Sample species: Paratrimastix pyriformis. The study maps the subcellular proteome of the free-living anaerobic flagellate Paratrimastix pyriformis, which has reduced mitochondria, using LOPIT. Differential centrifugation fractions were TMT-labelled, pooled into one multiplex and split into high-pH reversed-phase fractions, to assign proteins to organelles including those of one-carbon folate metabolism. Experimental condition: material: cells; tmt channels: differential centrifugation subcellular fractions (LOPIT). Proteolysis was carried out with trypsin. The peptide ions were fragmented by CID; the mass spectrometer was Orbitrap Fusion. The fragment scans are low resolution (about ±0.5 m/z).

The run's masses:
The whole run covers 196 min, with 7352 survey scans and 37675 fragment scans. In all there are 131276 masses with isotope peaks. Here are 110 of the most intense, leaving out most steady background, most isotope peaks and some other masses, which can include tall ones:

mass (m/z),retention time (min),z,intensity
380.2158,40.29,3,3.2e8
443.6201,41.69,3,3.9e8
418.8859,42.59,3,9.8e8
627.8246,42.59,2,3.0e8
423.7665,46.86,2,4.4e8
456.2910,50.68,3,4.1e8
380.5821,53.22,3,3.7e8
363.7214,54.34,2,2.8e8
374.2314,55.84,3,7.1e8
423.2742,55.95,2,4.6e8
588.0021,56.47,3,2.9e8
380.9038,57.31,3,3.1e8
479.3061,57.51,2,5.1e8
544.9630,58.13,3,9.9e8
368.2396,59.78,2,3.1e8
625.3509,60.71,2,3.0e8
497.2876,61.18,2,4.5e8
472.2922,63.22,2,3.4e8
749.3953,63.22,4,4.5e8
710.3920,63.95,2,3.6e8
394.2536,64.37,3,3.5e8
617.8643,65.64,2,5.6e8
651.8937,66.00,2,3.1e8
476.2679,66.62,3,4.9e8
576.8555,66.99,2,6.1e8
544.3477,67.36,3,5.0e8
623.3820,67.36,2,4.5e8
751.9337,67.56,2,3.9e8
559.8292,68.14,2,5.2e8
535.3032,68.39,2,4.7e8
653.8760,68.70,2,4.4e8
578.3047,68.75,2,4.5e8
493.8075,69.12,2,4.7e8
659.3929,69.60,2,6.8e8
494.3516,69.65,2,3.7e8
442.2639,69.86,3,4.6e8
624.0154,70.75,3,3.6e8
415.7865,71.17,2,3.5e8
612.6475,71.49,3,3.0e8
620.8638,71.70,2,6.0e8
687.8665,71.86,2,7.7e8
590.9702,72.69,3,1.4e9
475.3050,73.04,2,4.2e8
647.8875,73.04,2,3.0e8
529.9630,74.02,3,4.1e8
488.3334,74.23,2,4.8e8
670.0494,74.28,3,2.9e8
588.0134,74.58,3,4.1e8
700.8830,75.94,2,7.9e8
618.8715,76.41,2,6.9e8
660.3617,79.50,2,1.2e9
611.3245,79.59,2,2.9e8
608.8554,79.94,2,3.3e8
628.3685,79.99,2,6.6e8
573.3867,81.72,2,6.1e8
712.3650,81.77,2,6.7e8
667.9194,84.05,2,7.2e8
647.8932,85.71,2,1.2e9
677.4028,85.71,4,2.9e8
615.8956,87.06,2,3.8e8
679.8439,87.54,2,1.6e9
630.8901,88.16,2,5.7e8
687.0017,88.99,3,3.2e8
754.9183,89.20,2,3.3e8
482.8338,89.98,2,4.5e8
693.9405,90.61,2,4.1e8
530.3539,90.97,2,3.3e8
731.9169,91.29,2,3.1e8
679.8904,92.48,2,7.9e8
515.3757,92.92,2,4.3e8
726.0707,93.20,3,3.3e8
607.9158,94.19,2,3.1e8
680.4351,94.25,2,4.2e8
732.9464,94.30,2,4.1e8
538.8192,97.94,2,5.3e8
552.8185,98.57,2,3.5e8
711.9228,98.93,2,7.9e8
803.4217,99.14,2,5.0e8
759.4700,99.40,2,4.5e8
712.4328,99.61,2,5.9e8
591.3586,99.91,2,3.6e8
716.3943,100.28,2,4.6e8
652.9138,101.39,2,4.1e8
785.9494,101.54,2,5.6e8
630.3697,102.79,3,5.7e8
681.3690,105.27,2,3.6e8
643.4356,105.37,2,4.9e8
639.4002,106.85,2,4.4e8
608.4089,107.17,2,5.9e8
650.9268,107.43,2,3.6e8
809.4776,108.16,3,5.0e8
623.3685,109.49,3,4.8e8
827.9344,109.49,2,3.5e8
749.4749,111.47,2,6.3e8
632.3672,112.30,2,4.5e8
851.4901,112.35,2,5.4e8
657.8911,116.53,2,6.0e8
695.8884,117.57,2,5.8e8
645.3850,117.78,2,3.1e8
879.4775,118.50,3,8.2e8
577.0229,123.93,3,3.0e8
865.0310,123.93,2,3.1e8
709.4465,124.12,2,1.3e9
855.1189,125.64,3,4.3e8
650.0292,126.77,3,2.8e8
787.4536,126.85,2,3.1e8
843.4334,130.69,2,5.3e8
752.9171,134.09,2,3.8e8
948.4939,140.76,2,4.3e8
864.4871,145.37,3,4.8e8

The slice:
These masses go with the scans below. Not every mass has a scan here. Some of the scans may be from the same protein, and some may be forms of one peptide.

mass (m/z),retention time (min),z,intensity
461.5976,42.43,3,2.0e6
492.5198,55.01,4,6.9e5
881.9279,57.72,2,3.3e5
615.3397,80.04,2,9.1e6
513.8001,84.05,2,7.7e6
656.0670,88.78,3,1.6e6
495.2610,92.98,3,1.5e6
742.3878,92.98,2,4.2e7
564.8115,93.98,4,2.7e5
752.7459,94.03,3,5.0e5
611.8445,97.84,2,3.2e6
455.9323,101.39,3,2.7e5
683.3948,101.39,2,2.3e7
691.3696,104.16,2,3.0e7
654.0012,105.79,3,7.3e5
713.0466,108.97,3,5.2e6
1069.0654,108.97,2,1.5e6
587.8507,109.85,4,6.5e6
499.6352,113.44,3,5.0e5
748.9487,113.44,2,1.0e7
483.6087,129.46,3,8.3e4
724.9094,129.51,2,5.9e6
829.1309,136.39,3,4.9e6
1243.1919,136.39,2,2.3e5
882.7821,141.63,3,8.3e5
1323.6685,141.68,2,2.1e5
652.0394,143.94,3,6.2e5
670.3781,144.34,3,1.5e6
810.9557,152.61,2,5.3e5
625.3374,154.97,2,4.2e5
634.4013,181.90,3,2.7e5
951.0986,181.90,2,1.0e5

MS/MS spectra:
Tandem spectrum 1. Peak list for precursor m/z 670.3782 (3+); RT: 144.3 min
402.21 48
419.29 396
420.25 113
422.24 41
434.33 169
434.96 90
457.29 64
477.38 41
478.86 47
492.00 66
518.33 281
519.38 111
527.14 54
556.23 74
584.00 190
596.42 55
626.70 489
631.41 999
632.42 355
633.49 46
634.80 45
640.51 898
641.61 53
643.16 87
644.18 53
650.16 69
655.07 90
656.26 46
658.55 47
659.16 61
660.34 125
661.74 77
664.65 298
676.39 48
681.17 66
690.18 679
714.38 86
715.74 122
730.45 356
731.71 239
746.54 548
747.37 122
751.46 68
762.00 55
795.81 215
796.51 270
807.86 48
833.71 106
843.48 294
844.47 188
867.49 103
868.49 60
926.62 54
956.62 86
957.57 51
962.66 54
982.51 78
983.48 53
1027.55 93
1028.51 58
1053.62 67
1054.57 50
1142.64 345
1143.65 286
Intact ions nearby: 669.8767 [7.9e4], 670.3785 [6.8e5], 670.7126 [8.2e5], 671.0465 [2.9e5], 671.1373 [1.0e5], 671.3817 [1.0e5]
Putative peptide: [+229.1629]-QVWAELADHVLVPFR
Confidence: almost certain, 99%
Explained peaks: 631.41 y5 | 640.51 b9²⁺ | 690.18 b10²⁺ | 746.54 b11²⁺ | 419.29 y3 | 730.45 y6 | 632.42 y5+i | 1142.64 b8 | 664.65 p-H2O³⁺ | 843.48 b5 | 1143.65 b8+i | 518.33 y4 | 795.81 b12²⁺ | 584.00 y10²⁺ | 434.33 y7²⁺ | 420.25 y3+i | 519.38 y4+i | 867.49 y7 | 1027.55 b7 | 956.62 b6 | 714.38 b4 | 982.51 y8 | 1053.62 y9 | 492.00 y8²⁺ | 457.29 b2 | 868.49 y7+i | 1028.51 b7+i | 983.48 y8+i | 957.57 b6+i | 1054.57 y9+i | 402.21 y3-NH3

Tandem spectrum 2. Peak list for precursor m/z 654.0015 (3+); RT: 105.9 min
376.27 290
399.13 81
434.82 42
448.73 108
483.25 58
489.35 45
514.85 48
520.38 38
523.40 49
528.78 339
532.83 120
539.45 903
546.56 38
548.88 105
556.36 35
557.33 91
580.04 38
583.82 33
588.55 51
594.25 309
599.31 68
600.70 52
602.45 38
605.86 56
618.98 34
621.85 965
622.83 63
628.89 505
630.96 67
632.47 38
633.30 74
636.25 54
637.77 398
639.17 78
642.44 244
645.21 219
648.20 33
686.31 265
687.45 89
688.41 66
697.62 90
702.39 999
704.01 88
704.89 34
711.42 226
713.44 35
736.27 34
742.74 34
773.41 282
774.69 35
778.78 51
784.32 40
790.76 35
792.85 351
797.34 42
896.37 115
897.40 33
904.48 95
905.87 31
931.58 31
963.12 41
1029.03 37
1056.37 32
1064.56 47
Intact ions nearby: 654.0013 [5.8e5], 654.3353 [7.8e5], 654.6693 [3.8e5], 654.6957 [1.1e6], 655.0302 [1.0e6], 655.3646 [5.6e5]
Putative peptide: [+229.1629]-HPADFVC[+57.0215]MSFYK[+229.1629]
Confidence: almost certain, 99%
Explained peaks: 702.39 b10-H2O²⁺ | 539.45 y2 | 628.89 b9-H2O²⁺ | 637.77 b9²⁺ | 792.85 b11²⁺ | 528.78 b7²⁺ | 594.25 b8²⁺ | 376.27 y1 | 773.41 y4 | 686.31 y3 | 711.42 b10²⁺ | 532.83 y6²⁺ | 896.37 b6 | 448.73 b6²⁺ | 904.48 y5 | 687.45 y3+i | 399.13 b5²⁺ | 1064.56 y6 | 713.44 y9²⁺ | 897.40 b6+i

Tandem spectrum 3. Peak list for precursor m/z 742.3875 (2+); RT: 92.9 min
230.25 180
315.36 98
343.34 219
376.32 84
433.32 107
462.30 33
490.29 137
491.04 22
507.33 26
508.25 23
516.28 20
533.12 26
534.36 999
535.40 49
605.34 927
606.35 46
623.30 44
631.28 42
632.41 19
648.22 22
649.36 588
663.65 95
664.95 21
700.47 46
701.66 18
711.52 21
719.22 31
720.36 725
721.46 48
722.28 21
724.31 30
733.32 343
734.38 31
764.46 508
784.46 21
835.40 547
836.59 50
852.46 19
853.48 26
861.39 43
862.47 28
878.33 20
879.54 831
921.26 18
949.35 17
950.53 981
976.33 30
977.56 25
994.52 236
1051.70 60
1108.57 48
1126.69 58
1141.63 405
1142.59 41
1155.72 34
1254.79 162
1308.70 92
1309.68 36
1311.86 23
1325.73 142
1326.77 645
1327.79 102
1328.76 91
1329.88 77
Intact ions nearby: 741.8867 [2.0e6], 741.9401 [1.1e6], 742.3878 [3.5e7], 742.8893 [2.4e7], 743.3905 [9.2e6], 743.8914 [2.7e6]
Putative peptide: [+229.1629]-LFDDDDTGK[+229.1629]
Confidence: almost certain, 99%
Explained peaks: 534.36 y3 | 950.53 b6 | 605.34 b3 | 879.54 y6 | 720.36 b4 | 649.36 y4 | 835.40 b5 | 764.46 y5 | 1141.63 y8 | 733.32 p-H2O²⁺ | 994.52 y7 | 343.34 b1 | 490.29 b2 | 433.32 y2 | 315.36 a1 | 376.32 y1 | 836.59 b5+i | 535.40 y3+i | 1108.57 b8 | 721.46 b4+i | 606.35 b3+i | 861.39 y6-H2O | 1142.59 y8+i | 462.30 a2

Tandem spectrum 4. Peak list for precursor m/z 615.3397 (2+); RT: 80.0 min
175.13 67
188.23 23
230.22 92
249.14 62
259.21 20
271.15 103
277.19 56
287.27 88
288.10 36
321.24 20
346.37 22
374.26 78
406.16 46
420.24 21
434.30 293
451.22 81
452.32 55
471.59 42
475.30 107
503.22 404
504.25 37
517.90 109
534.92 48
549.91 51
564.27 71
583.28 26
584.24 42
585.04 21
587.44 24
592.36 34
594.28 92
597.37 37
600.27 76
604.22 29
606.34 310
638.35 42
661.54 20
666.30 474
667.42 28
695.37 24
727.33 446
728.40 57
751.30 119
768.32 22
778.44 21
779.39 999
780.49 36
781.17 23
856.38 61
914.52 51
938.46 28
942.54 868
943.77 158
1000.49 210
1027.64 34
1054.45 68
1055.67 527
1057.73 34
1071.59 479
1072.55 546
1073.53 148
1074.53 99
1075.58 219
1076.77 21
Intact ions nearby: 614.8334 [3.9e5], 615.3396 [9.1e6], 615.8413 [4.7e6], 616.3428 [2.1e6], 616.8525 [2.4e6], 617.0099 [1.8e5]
Putative peptide: [+229.1629]-GSEYIYLR
Confidence: almost certain, 99%
Explained peaks: 779.39 b5 | 942.54 b6 | 1055.67 b7 | 666.30 b4 | 727.33 y5 | 503.22 b3 | 606.34 p-H2O²⁺ | 434.30 y3-NH3 | 475.30 a3 | 271.15 y2-NH3 | 287.27 b1 | 451.22 y3 | 374.26 b2 | 564.27 y4 | 175.13 y1 | 856.38 y6 | 728.40 y5+i | 914.52 a6 | 638.35 a4 | 504.25 b3+i | 780.49 b5+i | 667.42 b4+i | 346.37 a2 | 259.21 a1

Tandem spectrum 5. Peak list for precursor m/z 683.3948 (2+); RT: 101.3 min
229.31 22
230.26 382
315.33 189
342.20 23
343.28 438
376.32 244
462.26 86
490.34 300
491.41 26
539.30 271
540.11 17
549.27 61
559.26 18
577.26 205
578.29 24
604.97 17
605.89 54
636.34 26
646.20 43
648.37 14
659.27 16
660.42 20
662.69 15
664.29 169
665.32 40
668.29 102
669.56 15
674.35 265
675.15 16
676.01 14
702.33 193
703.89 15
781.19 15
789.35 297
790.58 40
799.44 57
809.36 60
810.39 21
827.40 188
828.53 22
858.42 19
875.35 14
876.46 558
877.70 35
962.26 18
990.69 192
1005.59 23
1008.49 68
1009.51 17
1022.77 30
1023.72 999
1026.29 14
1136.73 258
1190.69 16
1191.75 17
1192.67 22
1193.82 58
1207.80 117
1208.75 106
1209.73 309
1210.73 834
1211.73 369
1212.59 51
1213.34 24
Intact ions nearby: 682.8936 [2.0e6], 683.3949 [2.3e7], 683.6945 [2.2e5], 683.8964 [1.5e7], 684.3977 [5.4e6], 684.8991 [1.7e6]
Putative peptide: [+229.1629]-LFSSYYK[+229.1629]
Confidence: almost certain, 99%
Explained peaks: 1023.72 y6 | 876.46 y5 | 343.28 b1 | 490.34 b2 | 789.35 y4 | 539.30 y2 | 674.35 p-H2O²⁺ | 376.32 y1 | 577.26 b3 | 702.33 y3 | 990.69 b6 | 315.33 a1 | 827.40 b5 | 664.29 b4 | 462.26 a2 | 549.27 a3 | 809.36 b5-H2O | 799.44 a5 | 646.20 b4-H2O | 665.32 b4+i | 636.34 a4 | 491.41 b2+i | 578.29 b3+i | 1005.59 y6-H2O | 828.53 b5+i | 810.39 b5-H2O+i | 540.11 y2+i

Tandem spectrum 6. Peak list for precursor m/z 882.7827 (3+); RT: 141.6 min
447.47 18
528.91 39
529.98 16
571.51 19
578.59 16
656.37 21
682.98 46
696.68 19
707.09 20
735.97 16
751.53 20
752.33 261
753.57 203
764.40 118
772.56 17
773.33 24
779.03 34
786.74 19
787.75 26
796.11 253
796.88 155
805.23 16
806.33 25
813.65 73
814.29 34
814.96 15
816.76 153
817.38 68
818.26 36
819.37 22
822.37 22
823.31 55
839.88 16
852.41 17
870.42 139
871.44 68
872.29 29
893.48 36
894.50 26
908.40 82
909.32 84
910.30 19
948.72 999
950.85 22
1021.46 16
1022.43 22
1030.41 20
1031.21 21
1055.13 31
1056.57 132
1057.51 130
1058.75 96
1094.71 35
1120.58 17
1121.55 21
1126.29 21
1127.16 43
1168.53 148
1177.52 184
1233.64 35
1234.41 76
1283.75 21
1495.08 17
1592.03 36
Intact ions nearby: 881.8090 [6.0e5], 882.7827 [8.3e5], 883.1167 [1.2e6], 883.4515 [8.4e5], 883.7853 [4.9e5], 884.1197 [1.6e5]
Putative peptide: [+229.1629]-GGYQEEYPPLYVLRPDGSTLY
Confidence: highly likely, 90%
Explained peaks: 752.33 y7 | 796.11 y14²⁺ | 870.42 b13²⁺ | 1056.57 b7 | 764.40 b5 | 908.40 y8 | 813.65 b12²⁺ | 893.48 b6 | 1126.29 b18²⁺ | 1283.75 y11 | 1120.58 y10

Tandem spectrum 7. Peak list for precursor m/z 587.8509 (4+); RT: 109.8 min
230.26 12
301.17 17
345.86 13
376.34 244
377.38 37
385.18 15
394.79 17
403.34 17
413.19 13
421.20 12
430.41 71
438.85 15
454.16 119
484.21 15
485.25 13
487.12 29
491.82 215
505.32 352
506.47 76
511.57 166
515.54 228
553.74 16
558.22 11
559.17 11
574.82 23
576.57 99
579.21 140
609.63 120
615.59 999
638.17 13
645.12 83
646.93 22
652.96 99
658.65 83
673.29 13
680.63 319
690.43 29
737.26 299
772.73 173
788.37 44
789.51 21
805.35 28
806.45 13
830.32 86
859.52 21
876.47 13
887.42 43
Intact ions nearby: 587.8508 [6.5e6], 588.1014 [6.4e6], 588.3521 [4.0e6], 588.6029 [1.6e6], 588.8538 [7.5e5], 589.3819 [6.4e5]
Putative peptide: [+229.1629]-SFSLK[+229.1629]PVAAIADNAEK[+229.1629]
Confidence: almost certain, 99%
Explained peaks: 615.59 y10²⁺ | 505.32 y2 | 680.63 b9²⁺ | 737.26 b10²⁺ | 376.34 y1 | 772.73 b11²⁺ | 511.57 b5²⁺ | 609.63 b7²⁺ | 576.57 y3 | 830.32 b12²⁺ | 645.12 b8²⁺ | 506.47 y2+i | 788.37 y5-NH3 | 377.38 y1+i | 690.43 y4 | 805.35 y5 | 789.51 y5-NH3+i | 859.52 y6-NH3 | 806.45 y5+i

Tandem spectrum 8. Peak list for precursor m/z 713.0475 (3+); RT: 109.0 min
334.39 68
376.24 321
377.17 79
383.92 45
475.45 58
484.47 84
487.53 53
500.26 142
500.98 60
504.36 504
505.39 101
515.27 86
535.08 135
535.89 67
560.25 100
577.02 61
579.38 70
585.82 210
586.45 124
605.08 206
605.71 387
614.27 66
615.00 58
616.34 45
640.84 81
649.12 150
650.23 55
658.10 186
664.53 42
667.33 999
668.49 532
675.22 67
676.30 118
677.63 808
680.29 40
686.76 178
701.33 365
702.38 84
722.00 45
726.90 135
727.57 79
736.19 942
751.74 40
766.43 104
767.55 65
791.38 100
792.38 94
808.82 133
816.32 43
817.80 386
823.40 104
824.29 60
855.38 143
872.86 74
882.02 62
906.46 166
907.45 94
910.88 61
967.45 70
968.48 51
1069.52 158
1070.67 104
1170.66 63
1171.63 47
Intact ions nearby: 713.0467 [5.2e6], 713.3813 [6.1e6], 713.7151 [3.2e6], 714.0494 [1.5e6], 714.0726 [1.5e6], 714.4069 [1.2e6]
Putative peptide: [+229.1629]-DAVYLDYTGSGVYQK[+229.1629]
Confidence: almost certain, 99%
Explained peaks: 667.33 y3 | 736.19 b12²⁺ | 677.63 b11-H2O²⁺ | 668.49 y3+i | 504.36 y2 | 817.80 b13²⁺ | 376.24 y1 | 585.82 b8²⁺ | 658.10 b10²⁺ | 686.76 b11²⁺ | 906.46 b6 | 1069.52 b7 | 535.08 y8²⁺ or b7²⁺ | 726.90 b12-H2O²⁺ | 1070.67 b7+i | 823.40 y5 | 766.43 y4 | 505.39 y2+i | 791.38 b5 | 907.45 b6+i | 515.27 b3 | 484.47 y7²⁺ | 377.17 y1+i | 967.45 y7 | 614.27 b9²⁺ | 767.55 y4+i | 1170.66 b8 | 824.29 y5+i | 968.48 y7+i | 1171.63 b8+i | 616.34 y9²⁺

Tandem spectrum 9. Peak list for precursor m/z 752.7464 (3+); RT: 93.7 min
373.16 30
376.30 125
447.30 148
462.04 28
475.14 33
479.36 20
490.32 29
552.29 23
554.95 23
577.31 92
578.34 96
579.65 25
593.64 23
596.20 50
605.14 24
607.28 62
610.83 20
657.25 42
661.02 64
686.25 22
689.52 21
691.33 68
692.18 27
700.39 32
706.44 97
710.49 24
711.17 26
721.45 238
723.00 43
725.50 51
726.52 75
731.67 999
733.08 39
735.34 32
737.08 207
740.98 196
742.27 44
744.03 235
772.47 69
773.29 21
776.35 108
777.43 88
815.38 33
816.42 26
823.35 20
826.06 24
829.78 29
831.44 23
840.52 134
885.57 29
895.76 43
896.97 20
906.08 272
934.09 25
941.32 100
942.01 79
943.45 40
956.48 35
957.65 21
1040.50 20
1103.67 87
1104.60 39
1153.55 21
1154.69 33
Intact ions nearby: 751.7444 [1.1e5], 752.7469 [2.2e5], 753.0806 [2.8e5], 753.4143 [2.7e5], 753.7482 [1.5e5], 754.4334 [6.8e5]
Putative peptide: [+229.1629]-SVAVADLAM[+15.9949]PLQAHC[+57.0215]AK[+229.1629]
Confidence: almost certain, 99%
Explained peaks: 721.45 b12²⁺ | 447.30 y2 | 376.30 y1 | 941.32 b16²⁺ | 577.31 y8²⁺ | 1103.67 b9 | 772.47 b6 | 607.28 y3 | 943.45 y6 | 1104.60 b9+i | 956.48 b8 | 815.38 y5 | 957.65 b8+i | 1153.55 y8 | 773.29 b6+i

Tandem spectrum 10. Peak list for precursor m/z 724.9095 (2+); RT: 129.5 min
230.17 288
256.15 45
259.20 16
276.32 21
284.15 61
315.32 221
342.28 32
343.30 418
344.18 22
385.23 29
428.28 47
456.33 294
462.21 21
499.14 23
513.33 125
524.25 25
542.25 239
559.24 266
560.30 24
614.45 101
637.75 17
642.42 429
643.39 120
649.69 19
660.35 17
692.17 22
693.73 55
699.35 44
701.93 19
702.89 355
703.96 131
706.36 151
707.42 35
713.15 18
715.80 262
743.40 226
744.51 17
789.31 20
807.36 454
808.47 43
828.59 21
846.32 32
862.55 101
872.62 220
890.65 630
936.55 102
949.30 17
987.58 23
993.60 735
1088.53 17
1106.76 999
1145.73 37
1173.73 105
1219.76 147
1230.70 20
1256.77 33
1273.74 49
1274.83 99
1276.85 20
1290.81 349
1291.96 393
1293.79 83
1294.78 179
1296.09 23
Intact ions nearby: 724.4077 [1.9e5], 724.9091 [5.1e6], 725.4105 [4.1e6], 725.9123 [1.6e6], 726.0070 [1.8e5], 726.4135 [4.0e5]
Putative peptide: [+229.1629]-ILGETFPWTR
Confidence: almost certain, 99%
Explained peaks: 1106.76 y9 | 993.60 y8 | 890.65 b6 | 807.36 y6 | 642.42 b4 | 343.30 b1 | 456.33 b2 | 559.24 y4 | 715.80 p-H2O²⁺ | 542.25 y4-NH3 | 743.40 b5 | 315.32 a1 | 872.62 b6-H2O | 706.36 y5 | 513.33 b3 | 643.39 b4+i | 1173.73 b8 | 936.55 y7 | 862.55 a6 | 614.45 a4 | 1274.83 b9 | 428.28 a2 | 808.47 y6+i | 1145.73 a8 | 707.42 y5+i | 1256.77 b9-H2O | 560.30 y4+i | 987.58 b7 | 276.32 y2 | 462.21 y3 | 744.51 b5+i | 1088.53 y9-H2O

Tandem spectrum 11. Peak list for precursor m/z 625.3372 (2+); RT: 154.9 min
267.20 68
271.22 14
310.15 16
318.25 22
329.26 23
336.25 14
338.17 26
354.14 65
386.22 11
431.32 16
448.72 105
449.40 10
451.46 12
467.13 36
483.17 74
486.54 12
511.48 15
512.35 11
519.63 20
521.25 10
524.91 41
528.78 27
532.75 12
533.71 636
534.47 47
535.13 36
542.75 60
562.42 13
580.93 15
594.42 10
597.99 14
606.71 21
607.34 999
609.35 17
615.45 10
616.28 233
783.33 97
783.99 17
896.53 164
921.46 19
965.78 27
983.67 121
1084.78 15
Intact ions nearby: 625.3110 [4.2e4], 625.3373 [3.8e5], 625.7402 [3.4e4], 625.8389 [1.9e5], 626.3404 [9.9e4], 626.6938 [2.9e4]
Putative peptide: [+229.1629]-VSFGYLSTF
Confidence: almost certain, 99%
Explained peaks: 616.28 p-H2O²⁺ | 896.53 b6 | 983.67 b7 | 783.33 b5 | 267.20 y2 | 354.14 y3 | 467.13 y4 | 329.26 b1

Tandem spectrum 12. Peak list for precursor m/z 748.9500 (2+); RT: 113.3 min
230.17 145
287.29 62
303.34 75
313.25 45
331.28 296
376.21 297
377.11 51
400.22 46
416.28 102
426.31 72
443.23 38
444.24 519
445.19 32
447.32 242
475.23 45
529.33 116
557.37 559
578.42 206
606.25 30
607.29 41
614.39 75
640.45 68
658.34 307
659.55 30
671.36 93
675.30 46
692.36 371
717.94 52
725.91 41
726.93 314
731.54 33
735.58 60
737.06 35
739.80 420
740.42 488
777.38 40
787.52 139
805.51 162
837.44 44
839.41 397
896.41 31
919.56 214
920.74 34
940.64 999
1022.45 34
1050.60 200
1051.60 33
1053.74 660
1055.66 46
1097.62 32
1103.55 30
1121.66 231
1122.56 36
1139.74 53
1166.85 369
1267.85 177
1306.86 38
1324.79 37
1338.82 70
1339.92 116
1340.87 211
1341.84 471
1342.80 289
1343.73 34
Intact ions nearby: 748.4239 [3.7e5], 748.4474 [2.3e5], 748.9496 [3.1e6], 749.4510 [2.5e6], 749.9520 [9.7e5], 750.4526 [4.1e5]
Putative peptide: [+229.1629]-TIITFNMAK[+229.1629]
Confidence: almost certain, 99%
Explained peaks: 940.64 y6 | 1053.74 y7 | 557.37 b3 | 444.24 b2 | 740.42 p-H2O²⁺ | 839.41 y5 | 692.36 y4 | 1166.85 y8 | 658.34 b4 | 376.21 y1 | 331.28 b1 | 447.32 y2 | 1121.66 b8 | 919.56 b6 | 578.42 y3 | 1050.60 b7 | 805.51 b5 | 787.52 b5-H2O | 529.33 a3 | 416.28 a2 | 303.34 a1 | 426.31 b2-H2O | 640.45 b4-H2O | 377.11 y1+i | 675.30 y4-NH3 | 1122.56 b8+i | 920.74 b6+i | 1051.60 b7+i | 445.19 b2+i | 1103.55 b8-H2O

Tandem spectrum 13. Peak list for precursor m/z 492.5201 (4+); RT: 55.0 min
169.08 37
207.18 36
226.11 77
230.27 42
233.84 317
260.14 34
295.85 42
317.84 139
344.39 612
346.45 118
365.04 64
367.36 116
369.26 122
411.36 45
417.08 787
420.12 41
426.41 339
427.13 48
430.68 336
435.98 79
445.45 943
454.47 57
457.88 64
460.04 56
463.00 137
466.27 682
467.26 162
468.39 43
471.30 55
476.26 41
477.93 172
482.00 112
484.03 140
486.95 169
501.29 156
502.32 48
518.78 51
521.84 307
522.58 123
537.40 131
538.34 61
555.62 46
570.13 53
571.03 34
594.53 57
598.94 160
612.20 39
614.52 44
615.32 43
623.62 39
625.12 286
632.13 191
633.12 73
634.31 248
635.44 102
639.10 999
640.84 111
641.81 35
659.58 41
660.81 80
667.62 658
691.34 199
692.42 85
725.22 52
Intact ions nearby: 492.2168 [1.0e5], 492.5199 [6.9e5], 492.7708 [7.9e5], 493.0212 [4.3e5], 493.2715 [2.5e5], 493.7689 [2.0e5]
Putative peptide: [+229.1629]-RWDQVQPHGPAPPPR
Confidence: almost certain, 99%
Explained peaks: 639.10 b8²⁺ | 445.45 b9³⁺ | 466.27 y4 | 667.62 b9²⁺ | 344.39 b3²⁺ | 426.41 b8³⁺ | 233.84 y4²⁺ | 521.84 b6²⁺ | 634.31 y6 | 691.34 y7 | 477.93 b10³⁺ | 467.26 y4+i | 501.29 b11³⁺ | 317.84 y6²⁺ | 537.40 y5 | 369.26 y3 | 346.45 y7²⁺ | 640.84 y12²⁺ | 635.44 y6+i | 692.42 y7+i | 538.34 y5+i

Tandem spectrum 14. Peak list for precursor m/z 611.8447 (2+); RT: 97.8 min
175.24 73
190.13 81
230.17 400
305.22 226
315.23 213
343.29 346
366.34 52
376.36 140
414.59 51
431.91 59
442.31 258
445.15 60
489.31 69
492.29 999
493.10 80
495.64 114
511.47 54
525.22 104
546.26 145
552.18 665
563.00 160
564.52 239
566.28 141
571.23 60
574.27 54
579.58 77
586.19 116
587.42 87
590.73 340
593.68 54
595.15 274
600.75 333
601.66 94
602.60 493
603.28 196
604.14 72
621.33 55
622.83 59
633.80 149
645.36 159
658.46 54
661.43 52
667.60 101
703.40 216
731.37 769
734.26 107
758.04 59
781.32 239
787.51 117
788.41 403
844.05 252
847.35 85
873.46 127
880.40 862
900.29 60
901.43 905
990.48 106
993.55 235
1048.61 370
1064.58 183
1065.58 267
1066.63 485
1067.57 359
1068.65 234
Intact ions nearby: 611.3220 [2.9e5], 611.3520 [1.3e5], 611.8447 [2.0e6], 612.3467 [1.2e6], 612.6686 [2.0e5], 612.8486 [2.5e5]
Putative peptide: [+229.1629]-IVC[+57.0215]EGIFR
Confidence: almost certain, 99%
Explained peaks: 492.29 y4 | 901.43 b6 | 880.40 y7 | 731.37 b4 | 602.60 p-H2O²⁺ | 788.41 b5 | 1048.61 b7 | 343.29 b1 | 442.31 b2 | 781.32 y6 | 305.22 y2-NH3 | 703.40 a4 | 315.23 a1 | 873.46 a6 | 493.10 y4+i | 175.24 y1 | 621.33 y5 | 574.27 a3

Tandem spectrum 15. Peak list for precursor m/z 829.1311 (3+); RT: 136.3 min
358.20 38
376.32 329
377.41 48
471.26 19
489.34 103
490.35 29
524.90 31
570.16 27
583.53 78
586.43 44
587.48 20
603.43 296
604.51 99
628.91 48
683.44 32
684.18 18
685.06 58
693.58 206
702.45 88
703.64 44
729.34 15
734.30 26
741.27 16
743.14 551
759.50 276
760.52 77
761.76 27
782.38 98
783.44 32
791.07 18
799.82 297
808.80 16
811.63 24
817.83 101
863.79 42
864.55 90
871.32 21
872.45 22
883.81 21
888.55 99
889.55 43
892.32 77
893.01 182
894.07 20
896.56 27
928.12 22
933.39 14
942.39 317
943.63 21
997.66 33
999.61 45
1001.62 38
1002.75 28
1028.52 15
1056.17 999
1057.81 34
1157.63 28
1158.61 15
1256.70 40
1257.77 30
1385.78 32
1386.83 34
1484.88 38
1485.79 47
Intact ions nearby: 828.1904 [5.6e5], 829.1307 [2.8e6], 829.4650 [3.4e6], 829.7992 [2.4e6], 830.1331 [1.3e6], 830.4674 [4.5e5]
Putative peptide: [+229.1629]-QPDLVNTC[+57.0215]VEVLEGVNIK[+229.1629]
Confidence: almost certain, 99%
Explained peaks: 743.14 b11²⁺ | 376.32 y1 | 942.39 b15²⁺ | 799.82 b12²⁺ | 603.43 y3 | 759.50 y5 | 693.58 b10²⁺ | 489.34 y2 | 888.55 y6 | 604.51 y3+i | 782.38 b5 | 702.45 y4 | 760.52 y5+i | 628.91 b9²⁺ | 377.41 y1+i | 586.43 y3-NH3 | 703.64 y4+i | 889.55 y6+i | 1256.70 b9 | 1001.62 y7 | 358.20 b1 | 1484.88 b11 | 1386.83 b10+i | 997.66 b7 | 1385.78 b10 | 783.44 b5+i | 683.44 b4 | 1257.77 b9+i | 490.35 y2+i | 1002.75 y7+i | 1157.63 b8 | 896.56 b6 | 587.48 y3-NH3+i | 1158.61 b8+i

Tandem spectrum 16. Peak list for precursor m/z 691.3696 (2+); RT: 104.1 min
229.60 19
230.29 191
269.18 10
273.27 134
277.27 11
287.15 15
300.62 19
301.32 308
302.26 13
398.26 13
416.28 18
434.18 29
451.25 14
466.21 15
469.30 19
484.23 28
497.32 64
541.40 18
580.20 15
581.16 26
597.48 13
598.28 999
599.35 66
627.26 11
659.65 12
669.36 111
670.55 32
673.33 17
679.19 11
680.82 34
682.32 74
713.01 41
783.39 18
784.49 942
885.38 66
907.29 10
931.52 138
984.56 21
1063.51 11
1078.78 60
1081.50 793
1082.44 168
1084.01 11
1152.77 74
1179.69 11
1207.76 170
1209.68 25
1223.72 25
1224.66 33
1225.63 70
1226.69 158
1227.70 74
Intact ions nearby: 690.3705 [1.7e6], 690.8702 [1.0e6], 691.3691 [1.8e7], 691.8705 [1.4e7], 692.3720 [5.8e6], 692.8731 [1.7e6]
Putative peptide: [+229.1629]-APVTADFFER
Confidence: almost certain, 99%
Explained peaks: 598.28 y4 or b4 | 784.49 y6 or b6 | 1081.50 y9 | 301.32 b1 | 1207.76 b9 | 1082.44 y9+i | 931.52 b7 | 273.27 a1 | 669.36 b5 | 682.32 p-H2O²⁺ | 885.38 y7 | 497.32 b3 | 1078.78 b8 | 670.55 b5+i | 984.56 y8

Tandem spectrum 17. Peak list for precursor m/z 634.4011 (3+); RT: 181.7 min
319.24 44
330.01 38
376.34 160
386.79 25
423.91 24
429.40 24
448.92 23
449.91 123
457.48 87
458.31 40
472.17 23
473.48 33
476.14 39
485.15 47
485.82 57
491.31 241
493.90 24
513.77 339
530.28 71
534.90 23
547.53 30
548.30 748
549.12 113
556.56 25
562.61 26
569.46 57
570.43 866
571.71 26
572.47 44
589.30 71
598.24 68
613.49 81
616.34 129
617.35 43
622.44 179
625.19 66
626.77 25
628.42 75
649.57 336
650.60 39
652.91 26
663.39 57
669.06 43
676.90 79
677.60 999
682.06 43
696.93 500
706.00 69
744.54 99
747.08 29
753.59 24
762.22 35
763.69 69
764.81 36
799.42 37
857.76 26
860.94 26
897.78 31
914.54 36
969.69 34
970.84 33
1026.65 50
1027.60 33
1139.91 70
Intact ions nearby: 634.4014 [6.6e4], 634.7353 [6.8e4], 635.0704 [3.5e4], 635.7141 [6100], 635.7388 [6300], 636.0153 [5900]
Putative peptide: [+229.1629]-FVLPLVAGLLTGDK[+229.1629]
Confidence: almost certain, 99%
Explained peaks: 677.60 b11²⁺ | 570.43 b9²⁺ | 548.30 y3 | 696.93 b12-H2O²⁺ | 513.77 b8²⁺ | 649.57 y4 | 491.31 y2 | 376.34 y1 | 449.91 b6²⁺ | 549.12 y3+i | 744.54 y5-H2O | 589.30 b3 | 1139.91 b9 | 1026.65 b8 | 650.60 y4+i | 799.42 b5 | 969.69 b7 | 1027.60 b8+i

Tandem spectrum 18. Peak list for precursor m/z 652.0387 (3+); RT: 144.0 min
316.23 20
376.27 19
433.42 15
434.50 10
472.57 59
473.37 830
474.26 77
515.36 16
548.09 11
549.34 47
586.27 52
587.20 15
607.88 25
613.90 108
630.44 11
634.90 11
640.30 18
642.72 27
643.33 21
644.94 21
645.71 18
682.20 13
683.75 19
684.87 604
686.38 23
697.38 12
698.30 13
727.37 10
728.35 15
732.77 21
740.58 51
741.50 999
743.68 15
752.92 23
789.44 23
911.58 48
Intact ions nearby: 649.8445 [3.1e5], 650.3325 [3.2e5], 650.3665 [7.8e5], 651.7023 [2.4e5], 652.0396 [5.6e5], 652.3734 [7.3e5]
Putative peptide: [+229.1629]-N[+0.9840]AVPDALWEAAIPK[+229.1629]
Confidence: highly likely, 95%
Explained peaks: 741.50 b12²⁺ | 473.37 y2 | 684.87 b11²⁺ | 613.90 b9²⁺ | 474.26 y2+i | 911.58 b7 | 549.34 b8²⁺

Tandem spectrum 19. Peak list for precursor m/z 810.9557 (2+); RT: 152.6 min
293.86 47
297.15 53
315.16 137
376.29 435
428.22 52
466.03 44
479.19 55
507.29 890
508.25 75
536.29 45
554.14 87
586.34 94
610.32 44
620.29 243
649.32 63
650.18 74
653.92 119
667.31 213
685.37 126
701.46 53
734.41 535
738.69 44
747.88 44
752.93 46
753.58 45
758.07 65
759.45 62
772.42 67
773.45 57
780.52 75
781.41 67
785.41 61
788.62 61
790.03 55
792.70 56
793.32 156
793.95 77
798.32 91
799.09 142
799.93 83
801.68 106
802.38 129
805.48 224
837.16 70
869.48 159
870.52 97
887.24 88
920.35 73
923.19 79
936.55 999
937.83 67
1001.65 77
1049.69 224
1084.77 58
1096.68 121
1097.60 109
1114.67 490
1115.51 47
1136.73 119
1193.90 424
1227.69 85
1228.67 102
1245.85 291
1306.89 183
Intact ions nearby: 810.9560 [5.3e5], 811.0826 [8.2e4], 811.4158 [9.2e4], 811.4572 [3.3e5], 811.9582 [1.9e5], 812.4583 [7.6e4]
Putative peptide: NSILGSIMANIMK[+229.1629]
Confidence: almost certain, 99%
Explained peaks: 936.55 y6 | 507.29 y2 | 734.41 y4 | 1114.67 b11 | 376.29 y1 | 1193.90 y9 | 1245.85 b12 | 620.29 y3 | 1049.69 y7 | 805.48 y5 | 667.31 b7-H2O | 1306.89 y10 | 869.48 b9-H2O | 315.16 b3 | 685.37 b7 | 1096.68 b11-H2O | 653.92 y10²⁺ | 1136.73 y8 | 1228.67 b12-NH3 | 798.32 b8-H2O | 887.24 b9 | 1227.69 b12-H2O | 1001.65 b10 | 508.25 y2+i | 297.15 b3-H2O | 428.22 b4 | 1115.51 b11+i

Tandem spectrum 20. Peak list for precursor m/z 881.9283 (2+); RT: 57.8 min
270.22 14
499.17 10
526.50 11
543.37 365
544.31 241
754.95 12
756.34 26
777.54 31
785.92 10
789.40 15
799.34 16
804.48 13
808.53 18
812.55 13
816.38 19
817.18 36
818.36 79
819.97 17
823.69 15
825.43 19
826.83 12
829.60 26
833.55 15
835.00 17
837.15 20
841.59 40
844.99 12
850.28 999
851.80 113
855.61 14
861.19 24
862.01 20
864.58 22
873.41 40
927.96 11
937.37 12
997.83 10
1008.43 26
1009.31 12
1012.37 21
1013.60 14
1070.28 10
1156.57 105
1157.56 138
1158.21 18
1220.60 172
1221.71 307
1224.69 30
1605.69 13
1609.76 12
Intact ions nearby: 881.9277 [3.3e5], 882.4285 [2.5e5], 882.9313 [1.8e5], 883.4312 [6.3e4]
Putative peptide: [+229.1629]-EM[+15.9949]TSGEGAPDPTAVR
Confidence: highly likely, 90%
Explained peaks: 543.37 y5 | 1220.60 b10 | 1156.57 y12 | 1008.43 b8 | 1012.37 y10 | 1009.31 b8+i

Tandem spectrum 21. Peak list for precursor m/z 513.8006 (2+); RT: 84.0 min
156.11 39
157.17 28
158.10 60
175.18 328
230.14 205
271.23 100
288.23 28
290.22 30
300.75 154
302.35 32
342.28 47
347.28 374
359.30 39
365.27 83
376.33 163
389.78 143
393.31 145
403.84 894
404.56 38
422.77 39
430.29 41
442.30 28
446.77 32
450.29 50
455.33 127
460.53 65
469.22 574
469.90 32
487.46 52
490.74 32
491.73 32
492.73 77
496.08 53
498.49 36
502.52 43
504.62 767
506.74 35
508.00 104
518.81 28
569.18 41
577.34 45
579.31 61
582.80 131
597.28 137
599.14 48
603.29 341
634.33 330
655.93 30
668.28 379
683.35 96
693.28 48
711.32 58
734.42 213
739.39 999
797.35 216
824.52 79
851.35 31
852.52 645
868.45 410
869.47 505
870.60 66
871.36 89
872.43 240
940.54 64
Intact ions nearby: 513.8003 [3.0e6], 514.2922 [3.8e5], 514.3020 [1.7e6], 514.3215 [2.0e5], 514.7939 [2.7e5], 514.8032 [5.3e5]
Putative peptide: [+229.1629]-YGFAALR
Confidence: almost certain, 99%
Explained peaks: 739.39 b5 | 504.62 p-H2O²⁺ | 852.52 b6 | 668.28 b4 | 634.33 y6 | 175.18 y1 | 393.31 b1 | 597.28 b3 | 271.23 y2-NH3 | 365.27 a1 | 824.52 a6 | 579.31 b3-H2O | 158.10 y1-NH3 | 450.29 b2 | 342.28 y3-NH3 | 577.34 y5 | 430.29 y4 | 359.30 y3 | 288.23 y2

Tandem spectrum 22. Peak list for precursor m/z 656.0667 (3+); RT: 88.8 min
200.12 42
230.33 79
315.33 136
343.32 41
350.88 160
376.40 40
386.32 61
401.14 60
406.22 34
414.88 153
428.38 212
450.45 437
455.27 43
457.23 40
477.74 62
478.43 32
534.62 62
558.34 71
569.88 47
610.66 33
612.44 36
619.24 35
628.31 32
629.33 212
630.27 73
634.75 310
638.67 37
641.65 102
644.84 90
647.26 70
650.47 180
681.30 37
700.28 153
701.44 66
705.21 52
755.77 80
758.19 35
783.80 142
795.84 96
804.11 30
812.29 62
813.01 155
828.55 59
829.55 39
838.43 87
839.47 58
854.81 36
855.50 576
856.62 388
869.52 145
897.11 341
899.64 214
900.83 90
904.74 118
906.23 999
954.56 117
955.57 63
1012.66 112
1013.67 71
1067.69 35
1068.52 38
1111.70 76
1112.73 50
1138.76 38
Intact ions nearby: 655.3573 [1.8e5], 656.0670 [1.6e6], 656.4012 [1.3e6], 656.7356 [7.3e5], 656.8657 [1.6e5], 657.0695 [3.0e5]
Putative peptide: [+229.1629]-LNTAAQALVPK[+229.1629]PER
Confidence: almost certain, 99%
Explained peaks: 855.50 y5 | 450.45 b7²⁺ | 856.62 y5+i | 899.64 b7 | 629.33 b4 | 428.38 y5²⁺ | 650.47 p-H2O³⁺ | 414.88 b6²⁺ | 700.28 b5 | 783.80 b11²⁺ | 315.33 a1 or b4²⁺ | 954.56 y6 | 1012.66 b8 | 900.83 b7+i | 838.43 y5-NH3 | 755.77 y12²⁺ | 1111.70 b9 | 630.27 b4+i | 558.34 b3 | 1013.67 b8+i | 701.44 b5+i | 955.57 y6+i | 534.62 y7²⁺ | 401.14 y3 | 828.55 b6 | 839.47 y5-NH3+i | 1112.73 b9+i | 569.88 y8²⁺ | 343.32 b1 | 457.23 b2 | 829.55 b6+i | 1138.76 y8 | 1067.69 y7

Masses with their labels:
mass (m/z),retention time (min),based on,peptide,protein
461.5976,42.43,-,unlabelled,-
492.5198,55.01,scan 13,[+229.1629]-RWDQVQPHGPAPPPR,Rho-GAP domain-containing protein (A0ABQ8UE87)
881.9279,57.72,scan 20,[+229.1629]-EM[+15.9949]TSGEGAPDPTAVR,"2-methoxy-6-polyprenyl-1,4-benzoquinol methylase, mitochondrial (A0ABQ8U9K7)"
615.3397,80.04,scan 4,[+229.1629]-GSEYIYLR,Molybdenum cofactor sulfurase (A0ABQ8US68)
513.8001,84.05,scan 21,[+229.1629]-YGFAALR,Molybdenum cofactor sulfurase (A0ABQ8US68)
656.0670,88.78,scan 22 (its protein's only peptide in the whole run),[+229.1629]-LNTAAQALVPK[+229.1629]PER,Nicotinamide-nucleotide adenylyltransferase (A0ABQ8UBN3) (rests on one peptide)
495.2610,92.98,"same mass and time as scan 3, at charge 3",[+229.1629]-LFDDDDTGK[+229.1629],Cell division control protein 31 (A0ABQ8UY08)
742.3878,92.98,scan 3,[+229.1629]-LFDDDDTGK[+229.1629],Cell division control protein 31 (A0ABQ8UY08)
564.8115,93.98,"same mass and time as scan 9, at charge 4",[+229.1629]-SVAVADLAM[+15.9949]PLQAHC[+57.0215]AK[+229.1629],arginine--tRNA ligase (A0ABQ8UKX4)
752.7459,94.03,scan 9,[+229.1629]-SVAVADLAM[+15.9949]PLQAHC[+57.0215]AK[+229.1629],arginine--tRNA ligase (A0ABQ8UKX4)
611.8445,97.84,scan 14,[+229.1629]-IVC[+57.0215]EGIFR,Rho-GAP domain-containing protein (A0ABQ8UE87)
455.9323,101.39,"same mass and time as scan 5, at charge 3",[+229.1629]-LFSSYYK[+229.1629],arginine--tRNA ligase (A0ABQ8UKX4)
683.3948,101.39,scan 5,[+229.1629]-LFSSYYK[+229.1629],arginine--tRNA ligase (A0ABQ8UKX4)
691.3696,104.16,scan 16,[+229.1629]-APVTADFFER,arginine--tRNA ligase (A0ABQ8UKX4)
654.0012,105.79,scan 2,[+229.1629]-HPADFVC[+57.0215]MSFYK[+229.1629],Molybdenum cofactor sulfurase (A0ABQ8US68)
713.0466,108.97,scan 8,[+229.1629]-DAVYLDYTGSGVYQK[+229.1629],Molybdenum cofactor sulfurase (A0ABQ8US68)
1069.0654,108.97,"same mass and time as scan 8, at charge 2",[+229.1629]-DAVYLDYTGSGVYQK[+229.1629],Molybdenum cofactor sulfurase (A0ABQ8US68)
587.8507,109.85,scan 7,[+229.1629]-SFSLK[+229.1629]PVAAIADNAEK[+229.1629],arginine--tRNA ligase (A0ABQ8UKX4)
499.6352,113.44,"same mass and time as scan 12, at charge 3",[+229.1629]-TIITFNMAK[+229.1629],arginine--tRNA ligase (A0ABQ8UKX4)
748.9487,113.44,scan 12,[+229.1629]-TIITFNMAK[+229.1629],arginine--tRNA ligase (A0ABQ8UKX4)
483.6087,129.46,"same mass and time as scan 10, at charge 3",[+229.1629]-ILGETFPWTR,Molybdenum cofactor sulfurase (A0ABQ8US68)
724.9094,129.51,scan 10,[+229.1629]-ILGETFPWTR,Molybdenum cofactor sulfurase (A0ABQ8US68)
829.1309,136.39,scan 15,[+229.1629]-QPDLVNTC[+57.0215]VEVLEGVNIK[+229.1629],arginine--tRNA ligase (A0ABQ8UKX4)
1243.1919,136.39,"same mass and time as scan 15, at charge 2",[+229.1629]-QPDLVNTC[+57.0215]VEVLEGVNIK[+229.1629],arginine--tRNA ligase (A0ABQ8UKX4)
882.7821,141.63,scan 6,[+229.1629]-GGYQEEYPPLYVLRPDGSTLY,arginine--tRNA ligase (A0ABQ8UKX4)
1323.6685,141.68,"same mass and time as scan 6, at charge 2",[+229.1629]-GGYQEEYPPLYVLRPDGSTLY,arginine--tRNA ligase (A0ABQ8UKX4)
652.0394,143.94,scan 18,[+229.1629]-N[+0.9840]AVPDALWEAAIPK[+229.1629],Mannosyltransferase (A0ABQ8UB77)
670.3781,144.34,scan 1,[+229.1629]-QVWAELADHVLVPFR,Mannosyltransferase (A0ABQ8UB77)
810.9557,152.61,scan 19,NSILGSIMANIMK[+229.1629],arginine--tRNA ligase (A0ABQ8UKX4)
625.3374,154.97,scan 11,[+229.1629]-VSFGYLSTF,Molybdenum cofactor sulfurase (A0ABQ8US68)
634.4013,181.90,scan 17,[+229.1629]-FVLPLVAGLLTGDK[+229.1629],"2-methoxy-6-polyprenyl-1,4-benzoquinol methylase, mitochondrial (A0ABQ8U9K7)"
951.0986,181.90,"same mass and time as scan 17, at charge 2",[+229.1629]-FVLPLVAGLLTGDK[+229.1629],"2-methoxy-6-polyprenyl-1,4-benzoquinol methylase, mitochondrial (A0ABQ8U9K7)"

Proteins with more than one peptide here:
- Scans 1 and 18: 2 peptides of Mannosyltransferase (PAPYR_8194, A0ABQ8UB77). These scans cover residues 442-456 and 612-625 of its 641 residues.
- Scans 2, 4, 8, 10, 11 and 21: 6 peptides of Molybdenum cofactor sulfurase (PAPYR_3385, A0ABQ8US68). These scans cover residues 104-118, 182-199, 307-318, 384-390 and 521-529 of its 614 residues.
- Scans 5, 6, 7, 9, 12, 15, 16 and 19: 8 peptides of arginine--tRNA ligase (PAPYR_3916, A0ABQ8UKX4). These scans cover residues 37-53, 146-158, 220-235, 268-285, 389-409, 538-547, 568-576 and 678-684 of its 729 residues.
- Scans 13 and 14: 2 peptides of Rho-GAP domain-containing protein (PAPYR_6934, A0ABQ8UE87). These scans cover residues 66-80 and 163-170 of its 277 residues.
- Scans 17 and 20: 2 peptides of 2-methoxy-6-polyprenyl-1,4-benzoquinol methylase, mitochondrial (PAPYR_10010, A0ABQ8U9K7). These scans cover residues 63-77 and 244-257 of its 305 residues.